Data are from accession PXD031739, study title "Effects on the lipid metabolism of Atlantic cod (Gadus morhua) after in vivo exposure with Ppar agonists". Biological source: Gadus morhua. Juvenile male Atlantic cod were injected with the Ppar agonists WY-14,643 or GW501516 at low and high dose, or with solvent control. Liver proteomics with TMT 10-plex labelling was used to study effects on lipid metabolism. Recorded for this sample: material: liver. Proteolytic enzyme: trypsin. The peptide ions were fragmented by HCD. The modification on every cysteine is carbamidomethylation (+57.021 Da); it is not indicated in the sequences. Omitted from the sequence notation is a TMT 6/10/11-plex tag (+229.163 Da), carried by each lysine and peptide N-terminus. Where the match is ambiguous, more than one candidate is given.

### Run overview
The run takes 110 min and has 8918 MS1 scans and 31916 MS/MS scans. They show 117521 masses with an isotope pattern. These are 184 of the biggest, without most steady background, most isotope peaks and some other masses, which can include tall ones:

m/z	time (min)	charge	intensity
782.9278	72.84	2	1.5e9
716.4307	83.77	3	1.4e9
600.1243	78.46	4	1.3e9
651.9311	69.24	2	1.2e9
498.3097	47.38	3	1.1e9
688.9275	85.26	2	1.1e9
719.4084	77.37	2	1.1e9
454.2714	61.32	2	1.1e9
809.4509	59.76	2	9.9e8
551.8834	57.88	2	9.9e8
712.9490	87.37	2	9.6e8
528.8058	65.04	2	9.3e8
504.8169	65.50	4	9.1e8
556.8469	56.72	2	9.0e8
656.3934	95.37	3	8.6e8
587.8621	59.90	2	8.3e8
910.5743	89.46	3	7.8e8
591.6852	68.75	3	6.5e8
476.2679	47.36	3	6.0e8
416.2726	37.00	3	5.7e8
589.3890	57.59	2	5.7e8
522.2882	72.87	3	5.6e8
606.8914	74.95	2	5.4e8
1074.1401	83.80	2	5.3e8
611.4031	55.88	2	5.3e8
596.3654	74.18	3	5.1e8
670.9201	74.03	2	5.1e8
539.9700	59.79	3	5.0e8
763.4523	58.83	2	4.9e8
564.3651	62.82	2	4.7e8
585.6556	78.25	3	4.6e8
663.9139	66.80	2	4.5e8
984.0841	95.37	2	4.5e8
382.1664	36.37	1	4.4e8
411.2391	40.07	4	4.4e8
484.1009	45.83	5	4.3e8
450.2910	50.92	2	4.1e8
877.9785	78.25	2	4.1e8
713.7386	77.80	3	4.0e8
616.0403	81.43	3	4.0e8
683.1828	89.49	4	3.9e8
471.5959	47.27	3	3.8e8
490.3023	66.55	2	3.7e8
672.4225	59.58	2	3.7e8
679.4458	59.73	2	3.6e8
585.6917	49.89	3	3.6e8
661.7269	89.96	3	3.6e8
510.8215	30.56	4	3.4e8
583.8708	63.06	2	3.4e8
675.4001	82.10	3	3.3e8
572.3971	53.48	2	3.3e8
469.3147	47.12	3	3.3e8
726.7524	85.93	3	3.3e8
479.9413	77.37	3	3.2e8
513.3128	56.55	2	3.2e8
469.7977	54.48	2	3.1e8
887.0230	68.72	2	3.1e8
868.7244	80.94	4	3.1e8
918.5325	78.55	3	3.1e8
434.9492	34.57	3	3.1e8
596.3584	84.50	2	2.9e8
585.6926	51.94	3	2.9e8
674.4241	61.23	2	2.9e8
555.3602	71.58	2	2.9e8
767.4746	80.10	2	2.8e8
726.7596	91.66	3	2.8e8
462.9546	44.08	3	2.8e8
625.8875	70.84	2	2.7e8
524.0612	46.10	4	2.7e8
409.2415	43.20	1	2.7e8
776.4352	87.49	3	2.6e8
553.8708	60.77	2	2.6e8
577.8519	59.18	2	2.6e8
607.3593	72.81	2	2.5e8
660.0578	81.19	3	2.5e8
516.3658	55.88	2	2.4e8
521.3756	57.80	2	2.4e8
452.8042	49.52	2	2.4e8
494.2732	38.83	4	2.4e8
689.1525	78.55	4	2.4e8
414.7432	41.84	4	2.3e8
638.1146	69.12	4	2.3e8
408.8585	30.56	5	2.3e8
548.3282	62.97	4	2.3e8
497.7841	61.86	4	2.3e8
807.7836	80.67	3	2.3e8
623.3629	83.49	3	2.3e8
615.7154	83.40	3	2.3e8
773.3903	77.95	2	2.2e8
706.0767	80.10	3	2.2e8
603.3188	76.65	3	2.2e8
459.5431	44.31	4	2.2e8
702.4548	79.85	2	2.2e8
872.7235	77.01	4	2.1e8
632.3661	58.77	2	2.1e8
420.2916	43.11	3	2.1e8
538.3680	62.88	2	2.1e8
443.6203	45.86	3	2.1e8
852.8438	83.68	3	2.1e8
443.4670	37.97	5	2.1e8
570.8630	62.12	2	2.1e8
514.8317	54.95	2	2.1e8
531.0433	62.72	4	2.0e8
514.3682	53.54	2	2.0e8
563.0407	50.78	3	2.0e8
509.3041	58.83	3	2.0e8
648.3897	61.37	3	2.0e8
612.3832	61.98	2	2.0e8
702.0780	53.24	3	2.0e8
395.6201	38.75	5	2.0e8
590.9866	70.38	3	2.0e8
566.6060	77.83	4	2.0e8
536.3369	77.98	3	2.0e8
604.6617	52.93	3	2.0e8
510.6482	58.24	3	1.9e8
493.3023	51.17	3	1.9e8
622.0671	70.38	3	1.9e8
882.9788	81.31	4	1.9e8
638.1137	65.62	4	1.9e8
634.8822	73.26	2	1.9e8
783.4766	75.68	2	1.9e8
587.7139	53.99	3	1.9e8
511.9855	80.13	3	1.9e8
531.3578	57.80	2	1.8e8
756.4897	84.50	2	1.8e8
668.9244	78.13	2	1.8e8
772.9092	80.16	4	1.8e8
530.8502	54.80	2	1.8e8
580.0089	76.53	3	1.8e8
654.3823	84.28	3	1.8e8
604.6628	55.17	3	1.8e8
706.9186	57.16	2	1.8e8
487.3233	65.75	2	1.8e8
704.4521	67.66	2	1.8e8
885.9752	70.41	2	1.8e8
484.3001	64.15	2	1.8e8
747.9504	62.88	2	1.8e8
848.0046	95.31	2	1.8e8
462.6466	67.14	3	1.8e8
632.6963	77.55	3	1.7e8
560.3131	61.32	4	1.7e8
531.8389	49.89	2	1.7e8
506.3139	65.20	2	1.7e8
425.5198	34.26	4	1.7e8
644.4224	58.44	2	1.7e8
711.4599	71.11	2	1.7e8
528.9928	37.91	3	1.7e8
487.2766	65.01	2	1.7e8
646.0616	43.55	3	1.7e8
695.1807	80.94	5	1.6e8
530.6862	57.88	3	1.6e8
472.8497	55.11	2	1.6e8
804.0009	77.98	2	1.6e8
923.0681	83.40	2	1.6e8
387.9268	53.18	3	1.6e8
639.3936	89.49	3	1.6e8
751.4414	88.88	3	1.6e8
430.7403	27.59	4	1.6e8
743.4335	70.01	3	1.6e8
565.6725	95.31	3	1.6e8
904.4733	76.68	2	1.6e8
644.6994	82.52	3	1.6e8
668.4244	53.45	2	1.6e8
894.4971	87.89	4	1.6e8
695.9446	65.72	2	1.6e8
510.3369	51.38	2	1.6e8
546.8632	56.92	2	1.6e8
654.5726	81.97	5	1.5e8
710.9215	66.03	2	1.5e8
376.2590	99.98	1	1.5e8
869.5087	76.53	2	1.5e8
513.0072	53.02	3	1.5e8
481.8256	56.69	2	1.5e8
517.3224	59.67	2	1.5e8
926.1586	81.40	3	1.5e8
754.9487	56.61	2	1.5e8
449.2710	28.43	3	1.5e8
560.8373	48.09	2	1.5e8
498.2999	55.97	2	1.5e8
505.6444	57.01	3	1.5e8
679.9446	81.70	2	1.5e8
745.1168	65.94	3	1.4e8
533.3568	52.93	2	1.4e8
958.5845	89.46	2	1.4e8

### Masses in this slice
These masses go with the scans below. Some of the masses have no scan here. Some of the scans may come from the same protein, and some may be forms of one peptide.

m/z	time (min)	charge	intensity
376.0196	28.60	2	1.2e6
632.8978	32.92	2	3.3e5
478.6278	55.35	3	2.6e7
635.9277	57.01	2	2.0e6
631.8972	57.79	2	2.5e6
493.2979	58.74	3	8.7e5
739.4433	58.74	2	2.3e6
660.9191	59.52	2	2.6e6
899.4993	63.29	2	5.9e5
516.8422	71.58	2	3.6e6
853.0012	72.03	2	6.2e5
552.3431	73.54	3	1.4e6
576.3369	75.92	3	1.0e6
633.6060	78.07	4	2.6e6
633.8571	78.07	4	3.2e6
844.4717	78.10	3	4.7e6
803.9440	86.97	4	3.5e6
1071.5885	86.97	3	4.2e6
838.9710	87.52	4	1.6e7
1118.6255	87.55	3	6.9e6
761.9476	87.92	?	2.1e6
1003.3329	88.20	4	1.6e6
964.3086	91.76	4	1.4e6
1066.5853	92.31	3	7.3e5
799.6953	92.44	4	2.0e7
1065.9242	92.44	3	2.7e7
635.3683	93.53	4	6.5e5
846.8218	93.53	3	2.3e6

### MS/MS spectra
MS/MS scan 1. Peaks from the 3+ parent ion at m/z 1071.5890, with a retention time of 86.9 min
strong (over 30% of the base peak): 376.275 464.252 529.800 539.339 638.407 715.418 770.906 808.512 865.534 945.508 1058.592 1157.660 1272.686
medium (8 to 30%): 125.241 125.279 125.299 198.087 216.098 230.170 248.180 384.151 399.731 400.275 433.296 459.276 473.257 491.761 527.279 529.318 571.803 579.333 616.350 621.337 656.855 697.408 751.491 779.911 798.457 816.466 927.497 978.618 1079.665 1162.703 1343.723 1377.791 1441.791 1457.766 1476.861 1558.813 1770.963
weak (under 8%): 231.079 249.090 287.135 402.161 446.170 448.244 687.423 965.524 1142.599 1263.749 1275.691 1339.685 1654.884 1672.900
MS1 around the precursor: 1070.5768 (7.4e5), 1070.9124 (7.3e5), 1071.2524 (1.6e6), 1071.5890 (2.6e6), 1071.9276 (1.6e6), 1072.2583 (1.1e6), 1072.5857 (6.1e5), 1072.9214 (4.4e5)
ID: GIESVTELVDANTIVNTM[Oxidation]TLGGIVYK picked at isotope +1 (confidence 0.99)
Protein: Fatty acid-binding protein, liver (fabp1, A0A8C4Z617)
Peak identities: y6 = 865.534, b7 = 945.508, y2 = 539.339, b8 = 1058.592, y3 = 638.407, y1 = 376.275, b9 = 1157.660, b10 = 1272.686, b5 = 715.418, y5 = 808.512, whole tag = 230.170, y7 = 978.618, b11 = 1343.723, y8 = 1079.665, b6 = 816.466, b4 = 616.350, internal NT = 216.098, y4 = 751.491, y11-CH4SO = 1377.791, b3 = 529.318, b12 = 1457.766, y12-CH4SO = 1476.861, internal NT-H2O = 198.087, b6-H2O = 798.457, y9-CH4SO = 1162.703, b7-H2O = 927.497, b15 = 1770.963, b2 = 400.275, y11 = 1441.791, b13 = 1558.813, b5-H2O = 697.408, b14-NH3 = 1654.884, internal TM[Oxidation] = 249.090, y10-CH4SO = 1263.749, internal ANT = 287.135, internal DANT = 402.161, a5 = 687.423, internal TM[Oxidation]-H2O = 231.079

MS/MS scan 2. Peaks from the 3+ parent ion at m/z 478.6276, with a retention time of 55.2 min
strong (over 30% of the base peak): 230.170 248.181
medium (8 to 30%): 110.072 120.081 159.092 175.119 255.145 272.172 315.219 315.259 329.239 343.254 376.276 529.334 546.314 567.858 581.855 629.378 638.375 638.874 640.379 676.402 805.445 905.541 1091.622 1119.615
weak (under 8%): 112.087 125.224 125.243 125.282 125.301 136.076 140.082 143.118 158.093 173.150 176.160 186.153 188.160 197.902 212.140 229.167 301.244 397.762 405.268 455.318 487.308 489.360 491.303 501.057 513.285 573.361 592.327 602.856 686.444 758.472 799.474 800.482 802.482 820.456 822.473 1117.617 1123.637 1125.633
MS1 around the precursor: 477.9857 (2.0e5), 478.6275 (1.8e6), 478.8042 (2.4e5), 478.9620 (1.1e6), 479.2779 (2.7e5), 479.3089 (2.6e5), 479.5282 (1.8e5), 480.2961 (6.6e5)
ID: IWFEKPR (confidence 0.99)
Protein: Elongation factor 1-delta (EEF1D, A0A8C4ZK40)
Peak identities: whole tag = 230.170, b1 = 343.254, y2-NH3 = 255.145, y1 = 175.119, imm(F) = 120.081, y6^2+ = 546.314, b5^2+ = 581.855, imm(W) = 159.092, b2 = 529.334, y2 = 272.172, a1 = 315.259, b4 = 805.445, b3 = 676.402, y3^2+ = 315.219, y6 = 1091.622, y5 = 905.541, y1-NH3 = 158.093, imm(R-NH3) = 112.087, internal WFEK = 820.456, y4 = 758.472

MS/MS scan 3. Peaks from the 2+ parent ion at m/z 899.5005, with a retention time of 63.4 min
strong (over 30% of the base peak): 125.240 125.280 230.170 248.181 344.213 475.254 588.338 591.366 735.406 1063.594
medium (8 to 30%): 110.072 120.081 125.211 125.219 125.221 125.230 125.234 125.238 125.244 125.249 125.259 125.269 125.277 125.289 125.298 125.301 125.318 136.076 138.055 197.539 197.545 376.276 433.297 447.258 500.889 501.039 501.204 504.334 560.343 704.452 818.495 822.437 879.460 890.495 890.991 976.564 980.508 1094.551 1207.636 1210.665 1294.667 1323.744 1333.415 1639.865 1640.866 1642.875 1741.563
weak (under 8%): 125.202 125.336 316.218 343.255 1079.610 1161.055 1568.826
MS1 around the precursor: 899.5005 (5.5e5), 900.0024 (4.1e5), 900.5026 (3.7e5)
ID: NMLFSGTNISAGK (confidence 0.99)
Protein: Calcium-transporting ATPase (atp2a2b, A0A8C5AQV0)
Peak identities: whole tag = 230.170, b2 = 475.254, b3 = 588.338, y4 = 591.366, b1 = 344.213, b4 = 735.406, y9 = 1063.594, y1 = 376.276, y2 = 433.297, y8 = 976.564, a2 = 447.258, y3 = 504.334, y10 = 1210.665, b8 = 1094.551, precursor-NH3^2+ = 890.991, imm(F) = 120.081, b5 = 822.437, y6 = 818.495, y11 = 1323.744, b9 = 1207.636, b10 = 1294.667, y5 = 704.452, b6 = 879.460, b7 = 980.508, a3 = 560.343, precursor-H2O^2+ = 890.495, a1 = 316.218

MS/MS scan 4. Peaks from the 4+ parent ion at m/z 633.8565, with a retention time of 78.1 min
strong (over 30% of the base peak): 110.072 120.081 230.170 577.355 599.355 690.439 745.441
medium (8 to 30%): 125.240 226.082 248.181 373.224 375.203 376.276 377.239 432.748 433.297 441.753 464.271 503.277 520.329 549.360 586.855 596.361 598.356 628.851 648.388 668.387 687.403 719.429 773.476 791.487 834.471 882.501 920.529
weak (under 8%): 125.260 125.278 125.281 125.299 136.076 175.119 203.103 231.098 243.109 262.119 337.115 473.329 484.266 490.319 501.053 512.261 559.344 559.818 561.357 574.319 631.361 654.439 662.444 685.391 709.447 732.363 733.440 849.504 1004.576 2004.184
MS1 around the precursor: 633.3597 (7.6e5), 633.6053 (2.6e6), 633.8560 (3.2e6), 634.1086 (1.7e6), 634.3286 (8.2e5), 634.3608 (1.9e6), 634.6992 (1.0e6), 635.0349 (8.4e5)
ID: FSLLTENQLFNIHPQSGK picked at isotope +1 (confidence 0.98)
Protein: Cadherin domain-containing protein (A0A8C4ZHH7)
Peak identities: y5 = 745.441, b3 = 577.355, b4 = 690.439, imm(H) = 110.072, whole tag = 230.170, imm(F) = 120.081, y2 = 433.297, b2 = 464.271, y3 = 520.329, y1 = 376.276, b5-H2O = 773.476, b5 = 791.487, a3 = 549.360, y9^2+ = 628.851, y4 = 648.388, y5^2+ = 373.224, b6 = 920.529, internal LFN = 375.203, y6-H2O^2+ = 432.748, y6^2+ = 441.753, b1 = 377.239, y6 = 882.501, internal FN = 262.119, b3-H2O = 559.344, internal FNIH = 512.261, internal NQ = 243.109, y10^2+ = 685.391, internal TE = 231.098, y4-NH3 = 631.361, internal TE-CO = 203.103, a4 = 662.444

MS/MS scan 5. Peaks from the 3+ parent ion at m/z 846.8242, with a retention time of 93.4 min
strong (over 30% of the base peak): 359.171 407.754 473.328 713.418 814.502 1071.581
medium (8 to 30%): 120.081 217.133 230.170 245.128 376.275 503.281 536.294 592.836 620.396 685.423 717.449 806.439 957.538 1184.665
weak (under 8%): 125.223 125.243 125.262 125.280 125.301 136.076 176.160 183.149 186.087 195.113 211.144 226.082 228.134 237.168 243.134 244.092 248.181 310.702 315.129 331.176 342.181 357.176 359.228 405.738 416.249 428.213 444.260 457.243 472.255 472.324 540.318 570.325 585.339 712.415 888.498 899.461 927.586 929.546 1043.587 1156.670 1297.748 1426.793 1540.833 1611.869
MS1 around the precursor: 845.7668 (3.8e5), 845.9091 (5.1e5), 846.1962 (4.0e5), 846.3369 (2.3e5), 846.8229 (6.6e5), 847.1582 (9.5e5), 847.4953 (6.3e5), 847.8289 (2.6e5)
ID: WSPLPFNIIENALPPFPK (confidence 0.99)
Protein: Cadherin domain-containing protein (A0A8C4ZHH7)
Peak identities: y2 = 473.328, y5 = 814.502, b4 = 713.418, y5^2+ = 407.754, internal PFN = 359.171, b7 = 1071.581, y4 = 717.449, whole tag = 230.170, y3 = 620.396, y1 = 376.275, b8 = 1184.665, b2 = 503.281, internal PF-CO = 217.133, imm(F) = 120.081, internal PF = 245.128, b6 = 957.538, a4 = 685.423, internal LPFN = 472.255, b1 = 416.249, internal PPF = 342.181, internal ENA = 315.129, internal IENA = 428.213, b9 = 1297.748, internal IE = 243.134, internal IEN = 357.176, internal PP = 195.113, internal EN-H2O = 226.082, internal PFNII = 585.339, internal NI = 228.134, internal NA = 186.087, a6 = 929.546, y2^2+ = 237.168, b12 = 1611.869, internal PL = 211.144, y6 = 927.586, a8 = 1156.670, internal EN = 244.092, internal PL-CO = 183.149, a7 = 1043.587, b11 = 1540.833, b10 = 1426.793, y4^2+ = 359.228, y3^2+ = 310.702

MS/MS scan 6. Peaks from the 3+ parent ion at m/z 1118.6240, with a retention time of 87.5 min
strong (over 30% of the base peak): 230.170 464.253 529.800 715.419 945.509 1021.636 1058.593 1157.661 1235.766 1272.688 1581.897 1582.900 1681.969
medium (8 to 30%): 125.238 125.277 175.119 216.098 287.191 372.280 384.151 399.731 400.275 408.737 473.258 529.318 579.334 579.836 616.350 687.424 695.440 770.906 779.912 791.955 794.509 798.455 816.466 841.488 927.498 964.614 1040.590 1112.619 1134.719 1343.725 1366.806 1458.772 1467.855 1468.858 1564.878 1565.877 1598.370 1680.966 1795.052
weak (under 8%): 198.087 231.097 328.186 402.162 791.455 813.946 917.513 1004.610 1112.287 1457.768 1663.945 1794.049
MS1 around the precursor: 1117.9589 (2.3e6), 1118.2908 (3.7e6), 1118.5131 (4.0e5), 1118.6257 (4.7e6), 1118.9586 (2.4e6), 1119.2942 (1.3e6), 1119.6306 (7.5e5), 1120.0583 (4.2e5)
ID: GIESVTELVDANTIVNTMTLGGIVYKR picked at isotope +2 (confidence 0.99)
Protein: Fatty acid-binding protein, liver (fabp1, A0A8C4Z617)
Peak identities: b7 = 945.509, b8 = 1058.593, y12 isotope = 1582.900, b5 = 715.419, y7 = 1021.636, y13 isotope = 1681.969, b9 = 1157.661, y12 = 1581.897, y9 = 1235.766, b10 = 1272.688, whole tag = 230.170, b3 = 529.318, b4 = 616.350, y13 = 1680.966, b6 = 816.466, y10 = 1366.806, y11 isotope = 1468.858, y8 = 1134.719, precursor-NH3^3+ isotope = 1112.619, y11 = 1467.855, b11 = 1343.725, b2 = 400.275, internal NT = 216.098, y1 = 175.119, b6-H2O = 798.455, a5 = 687.424, b1 = 287.191, y6 = 964.614, y14 isotope = 1795.052, a2 = 372.280, b12 isotope = 1458.772, b7-H2O = 927.498, y12-NH3 isotope = 1565.877, y3 = 695.440, y17^2+ = 1040.590, y4 = 794.509, y12^2+ isotope = 791.955, y12-NH3 = 1564.878, internal LVD = 328.186, y14 = 1794.049, internal DANT = 402.162, internal NT-H2O = 198.087, y7-NH3 = 1004.610, b12 = 1457.768, precursor-NH3^3+ = 1112.287, y13-NH3 = 1663.945, internal TE = 231.097, a7 = 917.513, y12^2+ = 791.455

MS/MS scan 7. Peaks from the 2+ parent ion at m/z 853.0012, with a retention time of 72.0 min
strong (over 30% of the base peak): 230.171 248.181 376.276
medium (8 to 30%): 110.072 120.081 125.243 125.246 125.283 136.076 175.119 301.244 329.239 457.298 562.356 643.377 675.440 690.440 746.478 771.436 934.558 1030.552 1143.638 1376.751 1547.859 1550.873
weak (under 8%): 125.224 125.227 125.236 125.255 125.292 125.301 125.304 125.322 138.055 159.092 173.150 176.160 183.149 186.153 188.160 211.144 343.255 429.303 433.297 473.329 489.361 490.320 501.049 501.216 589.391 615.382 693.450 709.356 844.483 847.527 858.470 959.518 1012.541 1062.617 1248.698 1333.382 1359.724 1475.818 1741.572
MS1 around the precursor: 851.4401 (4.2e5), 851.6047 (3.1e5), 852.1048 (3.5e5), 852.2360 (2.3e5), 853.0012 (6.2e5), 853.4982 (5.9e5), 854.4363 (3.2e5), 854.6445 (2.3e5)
ID: VQWQSTALWK (confidence 0.90)
Protein: Hepatic triacylglycerol lipase (LIPC, A0A8C4ZLU4)
Peak identities: whole tag = 230.171, y1 = 376.276, b2 = 457.298, b1 = 329.239, y2 = 562.356, a1 = 301.244, b8 = 1143.638, y6 = 934.558, b7 = 1030.552, b4 = 771.436, y3 = 675.440, y4 = 746.478, b3 = 643.377, y9 = 1376.751, y8 = 1248.698, a3 = 615.382, y7 = 1062.617, imm(W) = 159.092, y5 = 847.527, b5 = 858.470, b6 = 959.518, a2 = 429.303, precursor-NH3^2+ = 844.483, b7-H2O = 1012.541, y9-NH3 = 1359.724

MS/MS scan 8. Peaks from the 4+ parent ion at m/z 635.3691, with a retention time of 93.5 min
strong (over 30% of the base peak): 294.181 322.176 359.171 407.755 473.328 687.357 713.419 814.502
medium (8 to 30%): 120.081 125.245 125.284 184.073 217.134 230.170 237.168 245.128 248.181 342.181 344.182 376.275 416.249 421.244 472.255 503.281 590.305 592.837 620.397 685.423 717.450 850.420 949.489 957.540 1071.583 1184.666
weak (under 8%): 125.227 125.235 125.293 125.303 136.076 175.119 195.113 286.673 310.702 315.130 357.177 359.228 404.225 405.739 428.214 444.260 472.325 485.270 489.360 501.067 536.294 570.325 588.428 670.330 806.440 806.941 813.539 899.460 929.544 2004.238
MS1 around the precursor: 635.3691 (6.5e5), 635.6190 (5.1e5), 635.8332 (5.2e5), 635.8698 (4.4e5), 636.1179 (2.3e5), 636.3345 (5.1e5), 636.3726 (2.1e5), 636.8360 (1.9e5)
The same neutral mass as scan 5, in a different charge state and at about the same time. The peaks in common include that scan's y2, y2^2+, y3, y3^2+, y4, y4^2+, y5 and y5^2+.
ID: WSPLPFNIIENALPPFPK (confidence 0.99)
Protein: Cadherin domain-containing protein (A0A8C4ZHH7)
Peak identities: y2 = 473.328, b4 = 713.419, y5^2+ = 407.755, y5 = 814.502, internal PFN = 359.171, b2 = 503.281, y4 = 717.450, internal PF-CO = 217.134, whole tag = 230.170, y1 = 376.275, b7 = 1071.583, imm(F) = 120.081, a4 = 685.423, internal PF = 245.128, y3 = 620.397, b8 = 1184.666, b6 = 957.540, y2^2+ = 237.168, b1 = 416.249, internal PPF = 342.181, internal LPFN = 472.255, internal IENA = 428.214, internal ENA = 315.130, b2-H2O = 485.270, y4^2+ = 359.228, internal PP = 195.113, y3^2+ = 310.702, internal IEN = 357.177, a6 = 929.544

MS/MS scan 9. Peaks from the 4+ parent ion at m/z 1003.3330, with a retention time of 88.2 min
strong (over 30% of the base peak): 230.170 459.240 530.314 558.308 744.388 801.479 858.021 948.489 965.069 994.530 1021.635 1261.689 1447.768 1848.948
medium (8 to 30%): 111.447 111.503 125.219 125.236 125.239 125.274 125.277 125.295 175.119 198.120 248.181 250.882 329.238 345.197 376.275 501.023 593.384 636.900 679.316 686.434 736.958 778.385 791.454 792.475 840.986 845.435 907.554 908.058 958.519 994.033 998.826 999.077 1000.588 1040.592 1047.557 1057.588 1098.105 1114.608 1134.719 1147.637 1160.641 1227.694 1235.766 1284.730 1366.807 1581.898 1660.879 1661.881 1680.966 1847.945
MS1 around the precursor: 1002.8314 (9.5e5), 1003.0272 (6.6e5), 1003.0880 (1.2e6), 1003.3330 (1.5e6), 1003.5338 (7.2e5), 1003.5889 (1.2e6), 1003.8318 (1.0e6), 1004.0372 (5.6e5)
ID: VSLKGIESVTELVDANTIVNTMTLGGIVYKR picked at isotope +2 (confidence 0.99)
Protein: Fatty acid-binding protein, liver (fabp1, A0A8C4Z617)
Peak identities: b11^2+ = 801.479, b12^2+ = 858.021, whole tag = 230.170, b14^2+ = 965.069, y7 = 1021.635, b9^2+ = 686.434, b13^2+ isotope = 908.058, b10^2+ = 736.958, y12 = 1581.898, b7^2+ = 593.384, b8^2+ = 636.900, y1 = 175.119, b13^2+ = 907.554, y13 = 1680.966, y9 = 1235.766, b11-H2O^2+ = 792.475, y13^2+ = 840.986, b15^2+ = 1000.588, y17^2+ = 1040.592, y8 = 1134.719, y12^2+ = 791.454, y18^2+ = 1098.105, b1 = 329.238, y19^2+ = 1147.637, y10 = 1366.807

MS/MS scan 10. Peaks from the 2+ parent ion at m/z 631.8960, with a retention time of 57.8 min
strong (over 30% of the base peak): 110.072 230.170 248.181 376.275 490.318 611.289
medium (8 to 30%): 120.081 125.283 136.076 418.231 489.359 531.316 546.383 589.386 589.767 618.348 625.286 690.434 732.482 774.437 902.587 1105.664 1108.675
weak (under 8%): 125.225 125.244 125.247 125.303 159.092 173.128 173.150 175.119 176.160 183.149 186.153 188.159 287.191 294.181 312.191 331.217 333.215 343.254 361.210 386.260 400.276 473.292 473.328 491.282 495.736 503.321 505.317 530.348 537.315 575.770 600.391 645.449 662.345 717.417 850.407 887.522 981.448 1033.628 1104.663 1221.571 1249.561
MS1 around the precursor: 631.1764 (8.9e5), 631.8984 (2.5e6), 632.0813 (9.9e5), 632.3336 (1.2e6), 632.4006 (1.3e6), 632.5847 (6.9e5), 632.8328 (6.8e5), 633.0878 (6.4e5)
ID: MGLSVGIK (confidence 0.99)
Protein: Hepatic triacylglycerol lipase (LIPC, A0A8C4ZLU4)
Peak identities: whole tag = 230.170, y1 = 376.275, y3 = 546.383, b4 = 618.348, y7 = 902.587, b3 = 531.316, b6 = 774.437, y5 = 732.482, b2 = 418.231, y2 = 489.359, b1 = 361.210, b7 = 887.522, b5 = 717.417, a3 = 503.321, a1 = 333.215, y4 = 645.449

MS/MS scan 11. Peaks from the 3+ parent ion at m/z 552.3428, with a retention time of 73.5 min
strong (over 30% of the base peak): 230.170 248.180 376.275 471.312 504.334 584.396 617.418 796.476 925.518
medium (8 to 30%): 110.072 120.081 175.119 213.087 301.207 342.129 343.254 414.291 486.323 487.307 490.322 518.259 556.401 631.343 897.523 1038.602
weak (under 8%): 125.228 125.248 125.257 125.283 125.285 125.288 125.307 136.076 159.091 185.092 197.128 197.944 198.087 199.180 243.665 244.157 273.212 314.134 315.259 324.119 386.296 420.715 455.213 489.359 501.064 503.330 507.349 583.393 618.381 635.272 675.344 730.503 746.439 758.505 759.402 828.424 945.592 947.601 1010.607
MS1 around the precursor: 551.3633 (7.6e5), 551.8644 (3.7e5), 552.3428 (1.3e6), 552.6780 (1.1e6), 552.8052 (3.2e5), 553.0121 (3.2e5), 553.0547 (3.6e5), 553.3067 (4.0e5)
ID: AIGLPDELIQK (confidence 0.99)
Protein: Fatty acid-binding protein, liver (fabp1, A0A8C4Z617)
Peak identities: b4 = 584.396, y2 = 504.334, b7 = 925.518, y1 = 376.275, b3 = 471.312, whole tag = 230.170, b6 = 796.476, y3 = 617.418, y2-NH3 = 487.307, internal PDE = 342.129, internal PD = 213.087, a4 = 556.401, b2 = 414.291, b1 = 301.207, b8 = 1038.602, a7 = 897.523, y2-H2O = 486.323, y4 = 730.503, y2-NH3^2+ = 244.157, internal PD-CO = 185.092, a1 = 273.212, a2 = 386.296, a8 = 1010.607, internal LPDE = 455.213, internal PDE-H2O = 324.119

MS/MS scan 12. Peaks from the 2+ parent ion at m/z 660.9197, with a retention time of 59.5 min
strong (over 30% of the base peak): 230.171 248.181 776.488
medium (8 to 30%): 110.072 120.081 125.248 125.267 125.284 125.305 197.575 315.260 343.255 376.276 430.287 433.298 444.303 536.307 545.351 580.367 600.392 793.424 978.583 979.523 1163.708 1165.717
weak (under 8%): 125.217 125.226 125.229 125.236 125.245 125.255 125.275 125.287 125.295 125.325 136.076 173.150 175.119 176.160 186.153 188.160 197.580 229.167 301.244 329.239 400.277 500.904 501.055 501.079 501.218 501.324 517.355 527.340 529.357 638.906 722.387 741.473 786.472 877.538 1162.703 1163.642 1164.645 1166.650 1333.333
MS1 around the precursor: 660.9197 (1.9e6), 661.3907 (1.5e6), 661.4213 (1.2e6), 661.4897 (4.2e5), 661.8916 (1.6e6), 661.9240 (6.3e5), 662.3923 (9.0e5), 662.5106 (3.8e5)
ID: ITTPVFGK (confidence 0.99)
Protein: Lanosterol 14-alpha demethylase (LOC115536308, A0A8C5FHT1)
Peak identities: whole tag = 230.171, y5 = 776.488, b1 = 343.255, a1 = 315.260, y1 = 376.276, y3 = 580.367, y7 = 978.583, b3 = 545.351, b2 = 444.303, imm(F) = 120.081, y2 = 433.298, y6 = 877.538, b3-H2O = 527.340, b5 = 741.473, a3 = 517.355
Further peaks fit a co-eluting peptide: ISVAWCK (2+), giving b2 = 430.287, b3 = 529.357, y2 = 536.307, b4 = 600.392, y3 = 722.387, b5 = 786.472, y4 = 793.424, y6 = 979.523

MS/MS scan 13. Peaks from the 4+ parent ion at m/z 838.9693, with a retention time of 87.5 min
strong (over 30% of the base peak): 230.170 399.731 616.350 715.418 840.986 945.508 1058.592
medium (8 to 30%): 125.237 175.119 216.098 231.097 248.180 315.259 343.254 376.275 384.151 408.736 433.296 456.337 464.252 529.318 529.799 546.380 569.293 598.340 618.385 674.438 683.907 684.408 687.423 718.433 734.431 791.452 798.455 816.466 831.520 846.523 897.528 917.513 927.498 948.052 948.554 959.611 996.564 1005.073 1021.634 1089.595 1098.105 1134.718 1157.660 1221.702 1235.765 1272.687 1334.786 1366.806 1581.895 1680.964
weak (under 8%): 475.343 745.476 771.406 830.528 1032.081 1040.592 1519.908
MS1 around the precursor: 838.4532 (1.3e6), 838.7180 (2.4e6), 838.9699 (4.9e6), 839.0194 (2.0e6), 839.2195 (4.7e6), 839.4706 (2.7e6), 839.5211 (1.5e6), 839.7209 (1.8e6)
ID: GIESVTELVDANTIVNTMTLGGIVYKR picked at isotope +1 (confidence 0.98)
Protein: Fatty acid-binding protein, liver (fabp1, A0A8C4Z617)
Peak identities: b7 = 945.508, y13^2+ = 840.986, b5 = 715.418, b4 = 616.350, b8 = 1058.592, whole tag = 230.170, y12^2+ = 791.452, b6 = 816.466, b6-H2O = 798.455, y7 = 1021.634, y14^2+ = 897.528, b3 = 529.318, y9 = 1235.765, internal NT = 216.098, y12 = 1581.895, y15^2+ isotope = 948.554, b10 = 1272.687, y8 = 1134.718, y10 = 1366.806, y13 = 1680.964, b9 = 1157.660, y18^2+ = 1098.105, b7-H2O = 927.498, y18-NH3^2+ = 1089.595, y11^2+ = 734.431, internal TE = 231.097, b4-H2O = 598.340, y16^2+ = 1005.073, y1 = 175.119, y15^2+ = 948.052, y16-NH3^2+ = 996.564, y9^2+ = 618.385, y10^2+ isotope = 684.408, a5 = 687.423, y10^2+ = 683.907, a7 = 917.513, y17-NH3^2+ = 1032.081, y17^2+ = 1040.592

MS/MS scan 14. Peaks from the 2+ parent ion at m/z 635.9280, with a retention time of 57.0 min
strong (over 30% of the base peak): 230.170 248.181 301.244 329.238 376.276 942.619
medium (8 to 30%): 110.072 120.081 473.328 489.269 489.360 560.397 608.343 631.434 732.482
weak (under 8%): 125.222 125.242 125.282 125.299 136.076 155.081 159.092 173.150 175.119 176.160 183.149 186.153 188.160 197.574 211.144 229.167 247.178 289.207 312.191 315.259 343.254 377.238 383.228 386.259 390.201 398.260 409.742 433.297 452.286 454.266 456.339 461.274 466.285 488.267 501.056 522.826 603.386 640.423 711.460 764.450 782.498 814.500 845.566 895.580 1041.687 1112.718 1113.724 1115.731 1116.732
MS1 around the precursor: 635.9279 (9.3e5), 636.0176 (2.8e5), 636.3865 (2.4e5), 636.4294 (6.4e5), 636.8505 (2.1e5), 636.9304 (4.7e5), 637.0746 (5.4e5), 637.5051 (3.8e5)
ID: VPLTAAIK (confidence 0.99)
Protein: Calcium-transporting ATPase (atp2a2b, A0A8C5AQV0)
Peak identities: whole tag = 230.170, b1 = 329.238, y7 = 942.619, a1 = 301.244, y1 = 376.276, y3 = 560.397, y2 = 489.360, y5 = 732.482, y4 = 631.434, internal PLTAA = 454.266, b6 = 782.498, internal PLT = 312.191, y6 = 845.566, internal PLTA = 383.228, b5 = 711.460, b7 = 895.580, b4 = 640.423

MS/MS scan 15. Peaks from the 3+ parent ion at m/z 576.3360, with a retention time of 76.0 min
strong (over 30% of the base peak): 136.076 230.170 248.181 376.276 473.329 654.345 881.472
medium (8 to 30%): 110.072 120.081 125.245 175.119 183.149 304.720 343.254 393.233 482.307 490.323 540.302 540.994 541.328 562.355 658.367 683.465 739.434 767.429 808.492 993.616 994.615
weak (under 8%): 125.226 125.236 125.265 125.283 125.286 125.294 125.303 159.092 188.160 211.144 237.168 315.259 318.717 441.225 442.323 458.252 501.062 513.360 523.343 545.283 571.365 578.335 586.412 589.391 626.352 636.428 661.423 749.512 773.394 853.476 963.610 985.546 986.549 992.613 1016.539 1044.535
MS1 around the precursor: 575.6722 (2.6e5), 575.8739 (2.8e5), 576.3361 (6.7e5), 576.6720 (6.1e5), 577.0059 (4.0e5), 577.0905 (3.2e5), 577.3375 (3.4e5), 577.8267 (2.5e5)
ID: YFNINYPLPK (confidence 0.99)
Protein: Aminopeptidase (A0A8C4ZM34)
Peak identities: y2 = 473.329, whole tag = 230.170, b3 = 654.345, y1 = 376.276, imm(Y) = 136.076, b5 = 881.472, imm(F) = 120.081, internal PL-CO = 183.149, b4 = 767.429, y4 = 683.465, b2 = 540.302, b1 = 393.233, a4 = 739.434, y2^2+ = 237.168, y3 = 586.412, internal PL = 211.144, a6 = 1016.539, b6 = 1044.535, a3 = 626.352, a5 = 853.476

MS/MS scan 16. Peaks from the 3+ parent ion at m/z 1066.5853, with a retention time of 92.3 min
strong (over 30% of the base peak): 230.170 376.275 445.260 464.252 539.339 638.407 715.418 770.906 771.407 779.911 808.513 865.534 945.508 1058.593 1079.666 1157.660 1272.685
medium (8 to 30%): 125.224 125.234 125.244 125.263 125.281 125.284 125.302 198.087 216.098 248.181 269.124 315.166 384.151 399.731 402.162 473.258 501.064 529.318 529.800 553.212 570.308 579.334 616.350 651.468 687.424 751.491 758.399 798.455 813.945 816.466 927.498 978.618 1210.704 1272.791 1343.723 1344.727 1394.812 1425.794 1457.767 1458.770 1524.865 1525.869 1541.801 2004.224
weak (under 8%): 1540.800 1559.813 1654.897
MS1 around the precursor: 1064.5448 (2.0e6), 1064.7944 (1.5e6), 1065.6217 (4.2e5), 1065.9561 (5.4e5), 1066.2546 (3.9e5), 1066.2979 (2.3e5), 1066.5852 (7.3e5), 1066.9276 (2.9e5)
ID: GIESVTELVDANTIVNTMTLGGIVYK picked at isotope +2 (confidence 0.60) / GIESVTELVDANTIVN[Deamidated]TMTLGGIVYK picked at isotope +1 (confidence 0.20) / GIESVTELVDAN[Deamidated]TIVNTMTLGGIVYK picked at isotope +1 (confidence 0.10)
A deamidated peptide is hard to tell from a heavier isotope of the unmodified one.
Protein: Fatty acid-binding protein, liver (fabp1, A0A8C4Z617)
Peak identities, taking the likeliest candidate: y6 = 865.534, b7 = 945.508, y2 = 539.339, y1 = 376.275, y3 = 638.407, b8 = 1058.593, b9 = 1157.660, y5 = 808.513, b5 = 715.418, whole tag = 230.170, b10 = 1272.685, y8 = 1079.666, internal NT = 216.098, b6 = 816.466, b11 isotope = 1344.727, y7 = 978.618, b11 = 1343.723, y4 = 751.491, internal NT-H2O = 198.087, b4 = 616.350, b3 = 529.318, y9 = 1210.704, b12 isotope = 1458.770, y11 = 1425.794, b7-H2O = 927.498, b6-H2O = 798.455, b12 = 1457.767, b13-NH3 = 1541.801, internal VNT = 315.166, y12 isotope = 1525.869, a5 = 687.424, internal DANT = 402.162, y12 = 1524.865, b13-H2O = 1540.800

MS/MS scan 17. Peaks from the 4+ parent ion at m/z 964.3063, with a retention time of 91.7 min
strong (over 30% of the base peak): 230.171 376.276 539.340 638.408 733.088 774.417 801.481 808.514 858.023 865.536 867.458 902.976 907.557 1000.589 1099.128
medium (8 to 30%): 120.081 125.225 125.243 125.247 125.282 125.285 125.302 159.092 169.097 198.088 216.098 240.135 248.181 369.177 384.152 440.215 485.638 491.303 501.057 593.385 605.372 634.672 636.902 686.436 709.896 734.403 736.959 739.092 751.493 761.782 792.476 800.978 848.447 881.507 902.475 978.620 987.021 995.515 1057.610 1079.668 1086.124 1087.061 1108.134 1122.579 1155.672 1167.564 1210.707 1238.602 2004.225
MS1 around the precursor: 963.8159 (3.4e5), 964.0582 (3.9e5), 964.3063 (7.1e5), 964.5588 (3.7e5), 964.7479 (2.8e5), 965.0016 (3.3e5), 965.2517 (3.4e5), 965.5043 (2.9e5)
ID: VSLKGIESVTELVDANTIVNTMTLGGIVYK picked at isotope +2 (confidence 0.90) / VSLKGIESVTELVDANTIVN[Deamidated]TMTLGGIVYK picked at isotope +1 (confidence 0.05)
A deamidated peptide is hard to tell from a heavier isotope of the unmodified one.
Protein: Fatty acid-binding protein, liver (fabp1, A0A8C4Z617)
Peak identities, taking the likeliest candidate: b11^2+ = 801.481, y2 = 539.340, y6 = 865.536, y1 = 376.276, b12^2+ = 858.023, y3 = 638.408, whole tag = 230.171, b17-H2O^2+ = 1099.128, b13^2+ = 907.557, y5 = 808.514, b15^2+ = 1000.589, y8 = 1079.668, b16^2+ = 1057.610, b9^2+ = 686.436, internal NT = 216.098, b10^2+ = 736.959, b17^2+ = 1108.134, b8^2+ = 636.902, y4 = 751.493, b7^2+ = 593.385, y7 = 978.620, b11-H2O^2+ = 792.476, internal NT-H2O = 198.088, b18-H2O^2+ = 1155.672, y9 = 1210.707

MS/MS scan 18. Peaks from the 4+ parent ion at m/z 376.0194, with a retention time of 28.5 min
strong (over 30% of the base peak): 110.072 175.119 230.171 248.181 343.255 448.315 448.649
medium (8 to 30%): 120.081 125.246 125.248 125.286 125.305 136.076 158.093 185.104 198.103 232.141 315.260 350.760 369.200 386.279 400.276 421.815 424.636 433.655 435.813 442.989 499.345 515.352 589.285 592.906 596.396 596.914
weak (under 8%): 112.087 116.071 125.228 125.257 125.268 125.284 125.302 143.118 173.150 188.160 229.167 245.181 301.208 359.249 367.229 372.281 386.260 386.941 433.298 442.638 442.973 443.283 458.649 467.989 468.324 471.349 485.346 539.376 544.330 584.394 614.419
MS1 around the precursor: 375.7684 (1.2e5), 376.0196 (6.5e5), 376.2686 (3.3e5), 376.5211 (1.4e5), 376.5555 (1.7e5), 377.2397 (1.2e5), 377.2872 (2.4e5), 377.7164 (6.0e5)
ID: IKAVVKR (confidence 0.75)
Protein: Fatty acid-binding protein, liver (fabp1, A0A8C4Z617), if the peptide is right
Peak identities: whole tag = 230.171, b1 = 343.255, y1 = 175.119, b4^2+ = 435.813, b3^2+ = 386.279, b6^3+ = 442.989, a1 = 315.260, b2^2+ = 350.760, y2-NH3 = 515.352, y1-NH3 = 158.093, b5^2+ = 485.346, y3-NH3 = 614.419, imm(R-NH3) = 112.087, y6^3+ = 386.941

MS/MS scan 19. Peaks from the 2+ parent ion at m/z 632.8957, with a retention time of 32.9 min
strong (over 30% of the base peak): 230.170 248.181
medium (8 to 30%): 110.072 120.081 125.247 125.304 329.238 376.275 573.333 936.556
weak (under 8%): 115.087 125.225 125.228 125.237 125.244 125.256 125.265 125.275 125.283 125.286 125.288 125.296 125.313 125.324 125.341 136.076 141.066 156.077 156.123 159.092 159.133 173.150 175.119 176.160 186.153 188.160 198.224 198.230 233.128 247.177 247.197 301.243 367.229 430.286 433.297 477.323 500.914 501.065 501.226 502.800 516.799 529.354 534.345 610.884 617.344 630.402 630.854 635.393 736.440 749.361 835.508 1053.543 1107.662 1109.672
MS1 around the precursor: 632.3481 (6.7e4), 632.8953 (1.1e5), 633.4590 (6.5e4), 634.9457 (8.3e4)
ID: VTVTTGTK (confidence 0.90)
Protein: Fatty acid-binding protein, liver (fabp1, A0A8C4Z617)
Peak identities: whole tag = 230.170, y1 = 376.275, y7 = 936.556, b1 = 329.238, y5 = 736.440, a1 = 301.243, b2 = 430.286, y4 = 635.393, b4 = 630.402, b3 = 529.354, y3 = 534.345, y6 = 835.508, y2 = 477.323

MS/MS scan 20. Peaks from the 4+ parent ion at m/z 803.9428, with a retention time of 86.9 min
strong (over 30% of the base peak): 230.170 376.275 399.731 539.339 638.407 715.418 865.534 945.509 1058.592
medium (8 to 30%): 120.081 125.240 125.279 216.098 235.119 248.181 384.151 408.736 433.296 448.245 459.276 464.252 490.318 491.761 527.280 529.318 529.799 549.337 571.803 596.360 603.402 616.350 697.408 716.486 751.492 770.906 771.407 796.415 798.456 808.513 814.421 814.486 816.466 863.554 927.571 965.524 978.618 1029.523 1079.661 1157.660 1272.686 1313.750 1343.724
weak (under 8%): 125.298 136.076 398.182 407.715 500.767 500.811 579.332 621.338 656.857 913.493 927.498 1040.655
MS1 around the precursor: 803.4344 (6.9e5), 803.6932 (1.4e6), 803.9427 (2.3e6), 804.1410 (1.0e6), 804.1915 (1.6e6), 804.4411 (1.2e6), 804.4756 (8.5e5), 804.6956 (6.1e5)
ID: GIESVTELVDANTIVNTM[Oxidation]TLGGIVYK picked at isotope +1 (confidence 0.80) / GIESVTELVDANTIVN[Deamidated]TM[Oxidation]TLGGIVYK (confidence 0.10) / GIESVTELVDAN[Deamidated]TIVNTM[Oxidation]TLGGIVYK (confidence 0.10)
A deamidated peptide is hard to tell from a heavier isotope of the unmodified one.
Protein: Fatty acid-binding protein, liver (fabp1, A0A8C4Z617)
Peak identities, taking the likeliest candidate: y2 = 539.339, b7 = 945.509, y3 = 638.407, y1 = 376.275, y6 = 865.534, b8 = 1058.592, b5 = 715.418, whole tag = 230.170, b4 = 616.350, b6-H2O = 798.456, b6 = 816.466, y5 = 808.513, b9 = 1157.660, b5-H2O = 697.408, b10 = 1272.686, b3 = 529.318, internal NT = 216.098, y8 = 1079.661, y7 = 978.618, y4 = 751.492, b11 = 1343.724, b7-H2O = 927.498, imm(Y) = 136.076

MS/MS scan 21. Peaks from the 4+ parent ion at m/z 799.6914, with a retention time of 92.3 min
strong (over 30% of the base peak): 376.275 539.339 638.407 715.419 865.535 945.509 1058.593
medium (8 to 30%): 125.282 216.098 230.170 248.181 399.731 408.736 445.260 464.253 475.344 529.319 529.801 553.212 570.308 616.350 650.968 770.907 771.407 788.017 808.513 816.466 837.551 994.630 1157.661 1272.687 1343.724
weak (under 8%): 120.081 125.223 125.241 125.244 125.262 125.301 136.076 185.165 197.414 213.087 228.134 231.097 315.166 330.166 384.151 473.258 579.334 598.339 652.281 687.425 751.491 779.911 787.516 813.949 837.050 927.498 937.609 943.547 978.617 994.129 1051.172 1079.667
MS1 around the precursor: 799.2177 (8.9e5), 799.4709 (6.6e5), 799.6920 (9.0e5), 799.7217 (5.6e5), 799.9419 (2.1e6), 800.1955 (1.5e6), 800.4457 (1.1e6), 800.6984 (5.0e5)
ID: GIESVTELVDANTIVNTMTLGGIVYK (confidence 0.99)
Protein: Fatty acid-binding protein, liver (fabp1, A0A8C4Z617)
Peak identities: y2 = 539.339, b7 = 945.509, y3 = 638.407, y1 = 376.275, y6 = 865.535, b5 = 715.419, b8 = 1058.593, whole tag = 230.170, b4 = 616.350, b6 = 816.466, b9 = 1157.661, y5 = 808.513, b10 = 1272.687, internal NT = 216.098, b3 = 529.319, b11 = 1343.724, y8 = 1079.667, y7 = 978.617, b7-H2O = 927.498, y4 = 751.491, internal VNT = 315.166, internal IES = 330.166, imm(Y) = 136.076, internal LGG = 228.134, internal TE = 231.097, b4-H2O = 598.339, internal TE-H2O = 213.087, a5 = 687.425

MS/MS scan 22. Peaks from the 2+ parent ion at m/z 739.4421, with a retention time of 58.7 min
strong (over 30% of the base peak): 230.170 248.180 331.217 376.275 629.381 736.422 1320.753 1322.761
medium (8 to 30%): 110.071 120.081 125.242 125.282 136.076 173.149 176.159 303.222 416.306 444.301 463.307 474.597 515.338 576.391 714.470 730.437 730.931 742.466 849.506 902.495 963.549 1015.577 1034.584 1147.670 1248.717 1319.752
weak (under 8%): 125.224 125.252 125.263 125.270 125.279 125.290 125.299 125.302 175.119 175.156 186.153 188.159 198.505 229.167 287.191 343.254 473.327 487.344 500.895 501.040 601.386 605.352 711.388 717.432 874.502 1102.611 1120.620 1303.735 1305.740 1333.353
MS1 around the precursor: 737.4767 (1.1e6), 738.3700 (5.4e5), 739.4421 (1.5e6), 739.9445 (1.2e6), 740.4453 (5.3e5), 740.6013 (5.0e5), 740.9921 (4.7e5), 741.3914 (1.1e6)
ID: TLANICLSK (confidence 0.99)
Protein: Cadherin domain-containing protein (A0A8C4ZHH7)
Peak identities: whole tag = 230.170, b4 = 629.381, y4 = 736.422, b1 = 331.217, y1 = 376.275, b2 = 444.301, y2 = 463.307, b3 = 515.338, y7 = 1034.584, b5 = 742.466, y6 = 963.549, b6 = 902.495, y3 = 576.391, precursor-NH3^2+ = 730.931, y5 = 849.506, a1 = 303.222, y8 = 1147.670, a5 = 714.470, a2 = 416.306, precursor-H2O^2+ = 730.437, b7 = 1015.577, a4 = 601.386, b8 = 1102.611, a6 = 874.502, a3 = 487.344

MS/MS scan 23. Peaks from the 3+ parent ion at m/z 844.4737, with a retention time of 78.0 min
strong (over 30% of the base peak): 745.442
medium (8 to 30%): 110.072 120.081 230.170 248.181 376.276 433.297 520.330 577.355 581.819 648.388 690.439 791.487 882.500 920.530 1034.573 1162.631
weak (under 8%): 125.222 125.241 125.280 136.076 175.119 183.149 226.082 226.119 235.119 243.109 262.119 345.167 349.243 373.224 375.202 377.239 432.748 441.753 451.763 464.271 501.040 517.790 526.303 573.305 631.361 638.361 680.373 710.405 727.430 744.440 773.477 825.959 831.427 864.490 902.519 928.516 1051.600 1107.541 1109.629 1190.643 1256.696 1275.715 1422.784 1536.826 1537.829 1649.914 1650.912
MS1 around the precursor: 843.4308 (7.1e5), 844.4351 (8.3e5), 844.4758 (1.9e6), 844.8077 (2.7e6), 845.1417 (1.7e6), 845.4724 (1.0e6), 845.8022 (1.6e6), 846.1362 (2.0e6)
ID: FSLLTENQLFNIHPQSGK (confidence 0.99)
Protein: Cadherin domain-containing protein (A0A8C4ZHH7)
Peak identities: y5 = 745.442, imm(H) = 110.072, whole tag = 230.170, b4 = 690.439, y3 = 520.330, b8 = 1162.631, b6 = 920.530, b5 = 791.487, b3 = 577.355, b7 = 1034.573, y4 = 648.388, imm(F) = 120.081, y1 = 376.276, y6 = 882.500, y2 = 433.297, b11 isotope = 1537.829, b9 = 1275.715, b11 = 1536.826, b1 = 377.239, b2 = 464.271, y6-H2O^2+ = 432.748, y5^2+ = 373.224, internal NQ = 243.109, y6-H2O = 864.490, y6^2+ = 441.753, b12 isotope = 1650.912, y4-NH3 = 631.361, internal HP = 235.119, b10 = 1422.784, internal PQ = 226.119, y9 = 1256.696, internal FN = 262.119, b5-H2O = 773.477, b6-H2O = 902.519, y8 = 1109.629, b12 = 1649.914, y5-H2O = 727.430, a1 = 349.243, internal LFN = 375.202

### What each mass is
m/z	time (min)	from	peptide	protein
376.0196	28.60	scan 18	IKAVVKR (uncertain)	fabp1, if the peptide is right
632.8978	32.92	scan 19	VTVTTGTK	fabp1
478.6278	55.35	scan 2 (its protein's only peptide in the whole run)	IWFEKPR	EEF1D (rests on one peptide)
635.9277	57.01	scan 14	VPLTAAIK	atp2a2b
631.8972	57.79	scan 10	MGLSVGIK	LIPC
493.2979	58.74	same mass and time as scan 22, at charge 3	TLANICLSK	Cadherin domain-containing protein (A0A8C4ZHH7)
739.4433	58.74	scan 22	TLANICLSK	Cadherin domain-containing protein (A0A8C4ZHH7)
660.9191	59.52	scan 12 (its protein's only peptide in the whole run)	ITTPVFGK	Lanosterol 14-alpha demethylase (A0A8C5FHT1) (rests on one peptide)
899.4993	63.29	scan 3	NMLFSGTNISAGK	atp2a2b
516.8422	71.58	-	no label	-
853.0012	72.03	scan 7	VQWQSTALWK	LIPC
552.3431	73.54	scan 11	AIGLPDELIQK	fabp1
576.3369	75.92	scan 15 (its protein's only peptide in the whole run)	YFNINYPLPK	Aminopeptidase (A0A8C4ZM34) (rests on one peptide)
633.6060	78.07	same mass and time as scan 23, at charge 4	FSLLTENQLFNIHPQSGK	Cadherin domain-containing protein (A0A8C4ZHH7)
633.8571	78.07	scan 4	FSLLTENQLFNIHPQSGK picked at isotope +1	Cadherin domain-containing protein (A0A8C4ZHH7)
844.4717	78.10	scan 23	FSLLTENQLFNIHPQSGK	Cadherin domain-containing protein (A0A8C4ZHH7)
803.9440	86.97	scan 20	GIESVTELVDANTIVNTM[Oxidation]TLGGIVYK picked at isotope +1 (uncertain)	fabp1
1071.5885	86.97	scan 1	GIESVTELVDANTIVNTM[Oxidation]TLGGIVYK picked at isotope +1	fabp1
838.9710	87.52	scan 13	GIESVTELVDANTIVNTMTLGGIVYKR picked at isotope +1	fabp1
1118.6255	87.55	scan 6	GIESVTELVDANTIVNTMTLGGIVYKR picked at isotope +2	fabp1
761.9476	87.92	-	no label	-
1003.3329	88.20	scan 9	VSLKGIESVTELVDANTIVNTMTLGGIVYKR picked at isotope +2	fabp1
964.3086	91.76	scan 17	VSLKGIESVTELVDANTIVNTMTLGGIVYK picked at isotope +2	fabp1
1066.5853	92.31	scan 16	GIESVTELVDANTIVNTMTLGGIVYK picked at isotope +2 (uncertain)	fabp1
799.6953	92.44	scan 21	GIESVTELVDANTIVNTMTLGGIVYK	fabp1
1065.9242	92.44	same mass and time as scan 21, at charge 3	GIESVTELVDANTIVNTMTLGGIVYK	fabp1
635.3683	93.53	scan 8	WSPLPFNIIENALPPFPK	Cadherin domain-containing protein (A0A8C4ZHH7)
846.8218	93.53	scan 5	WSPLPFNIIENALPPFPK	Cadherin domain-containing protein (A0A8C4ZHH7)

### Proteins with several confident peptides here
- Scans 1, 6, 9, 11, 13, 16, 17, 19, 20 and 21: 6 peptides of Fatty acid-binding protein, liver (fabp1, A0A8C4Z617). These scans cover residues 21-31, 50-57 and 92-122 of its 127 residues. Scan 18 may belong here too.
- Scans 3 and 14: 2 peptides of Calcium-transporting ATPase (atp2a2b, A0A8C5AQV0). These scans cover residues 206-218 and 533-540 of its 1039 residues.
- Scans 4, 5, 8, 22 and 23: 3 peptides of Cadherin domain-containing protein (A0A8C4ZHH7). These scans cover residues 128-145, 273-290 and 885-893 of its 897 residues.
- Scans 7 and 10: 2 peptides of Hepatic triacylglycerol lipase (LIPC, A0A8C4ZLU4). These scans cover residues 216-223 and 406-415 of its 490 residues.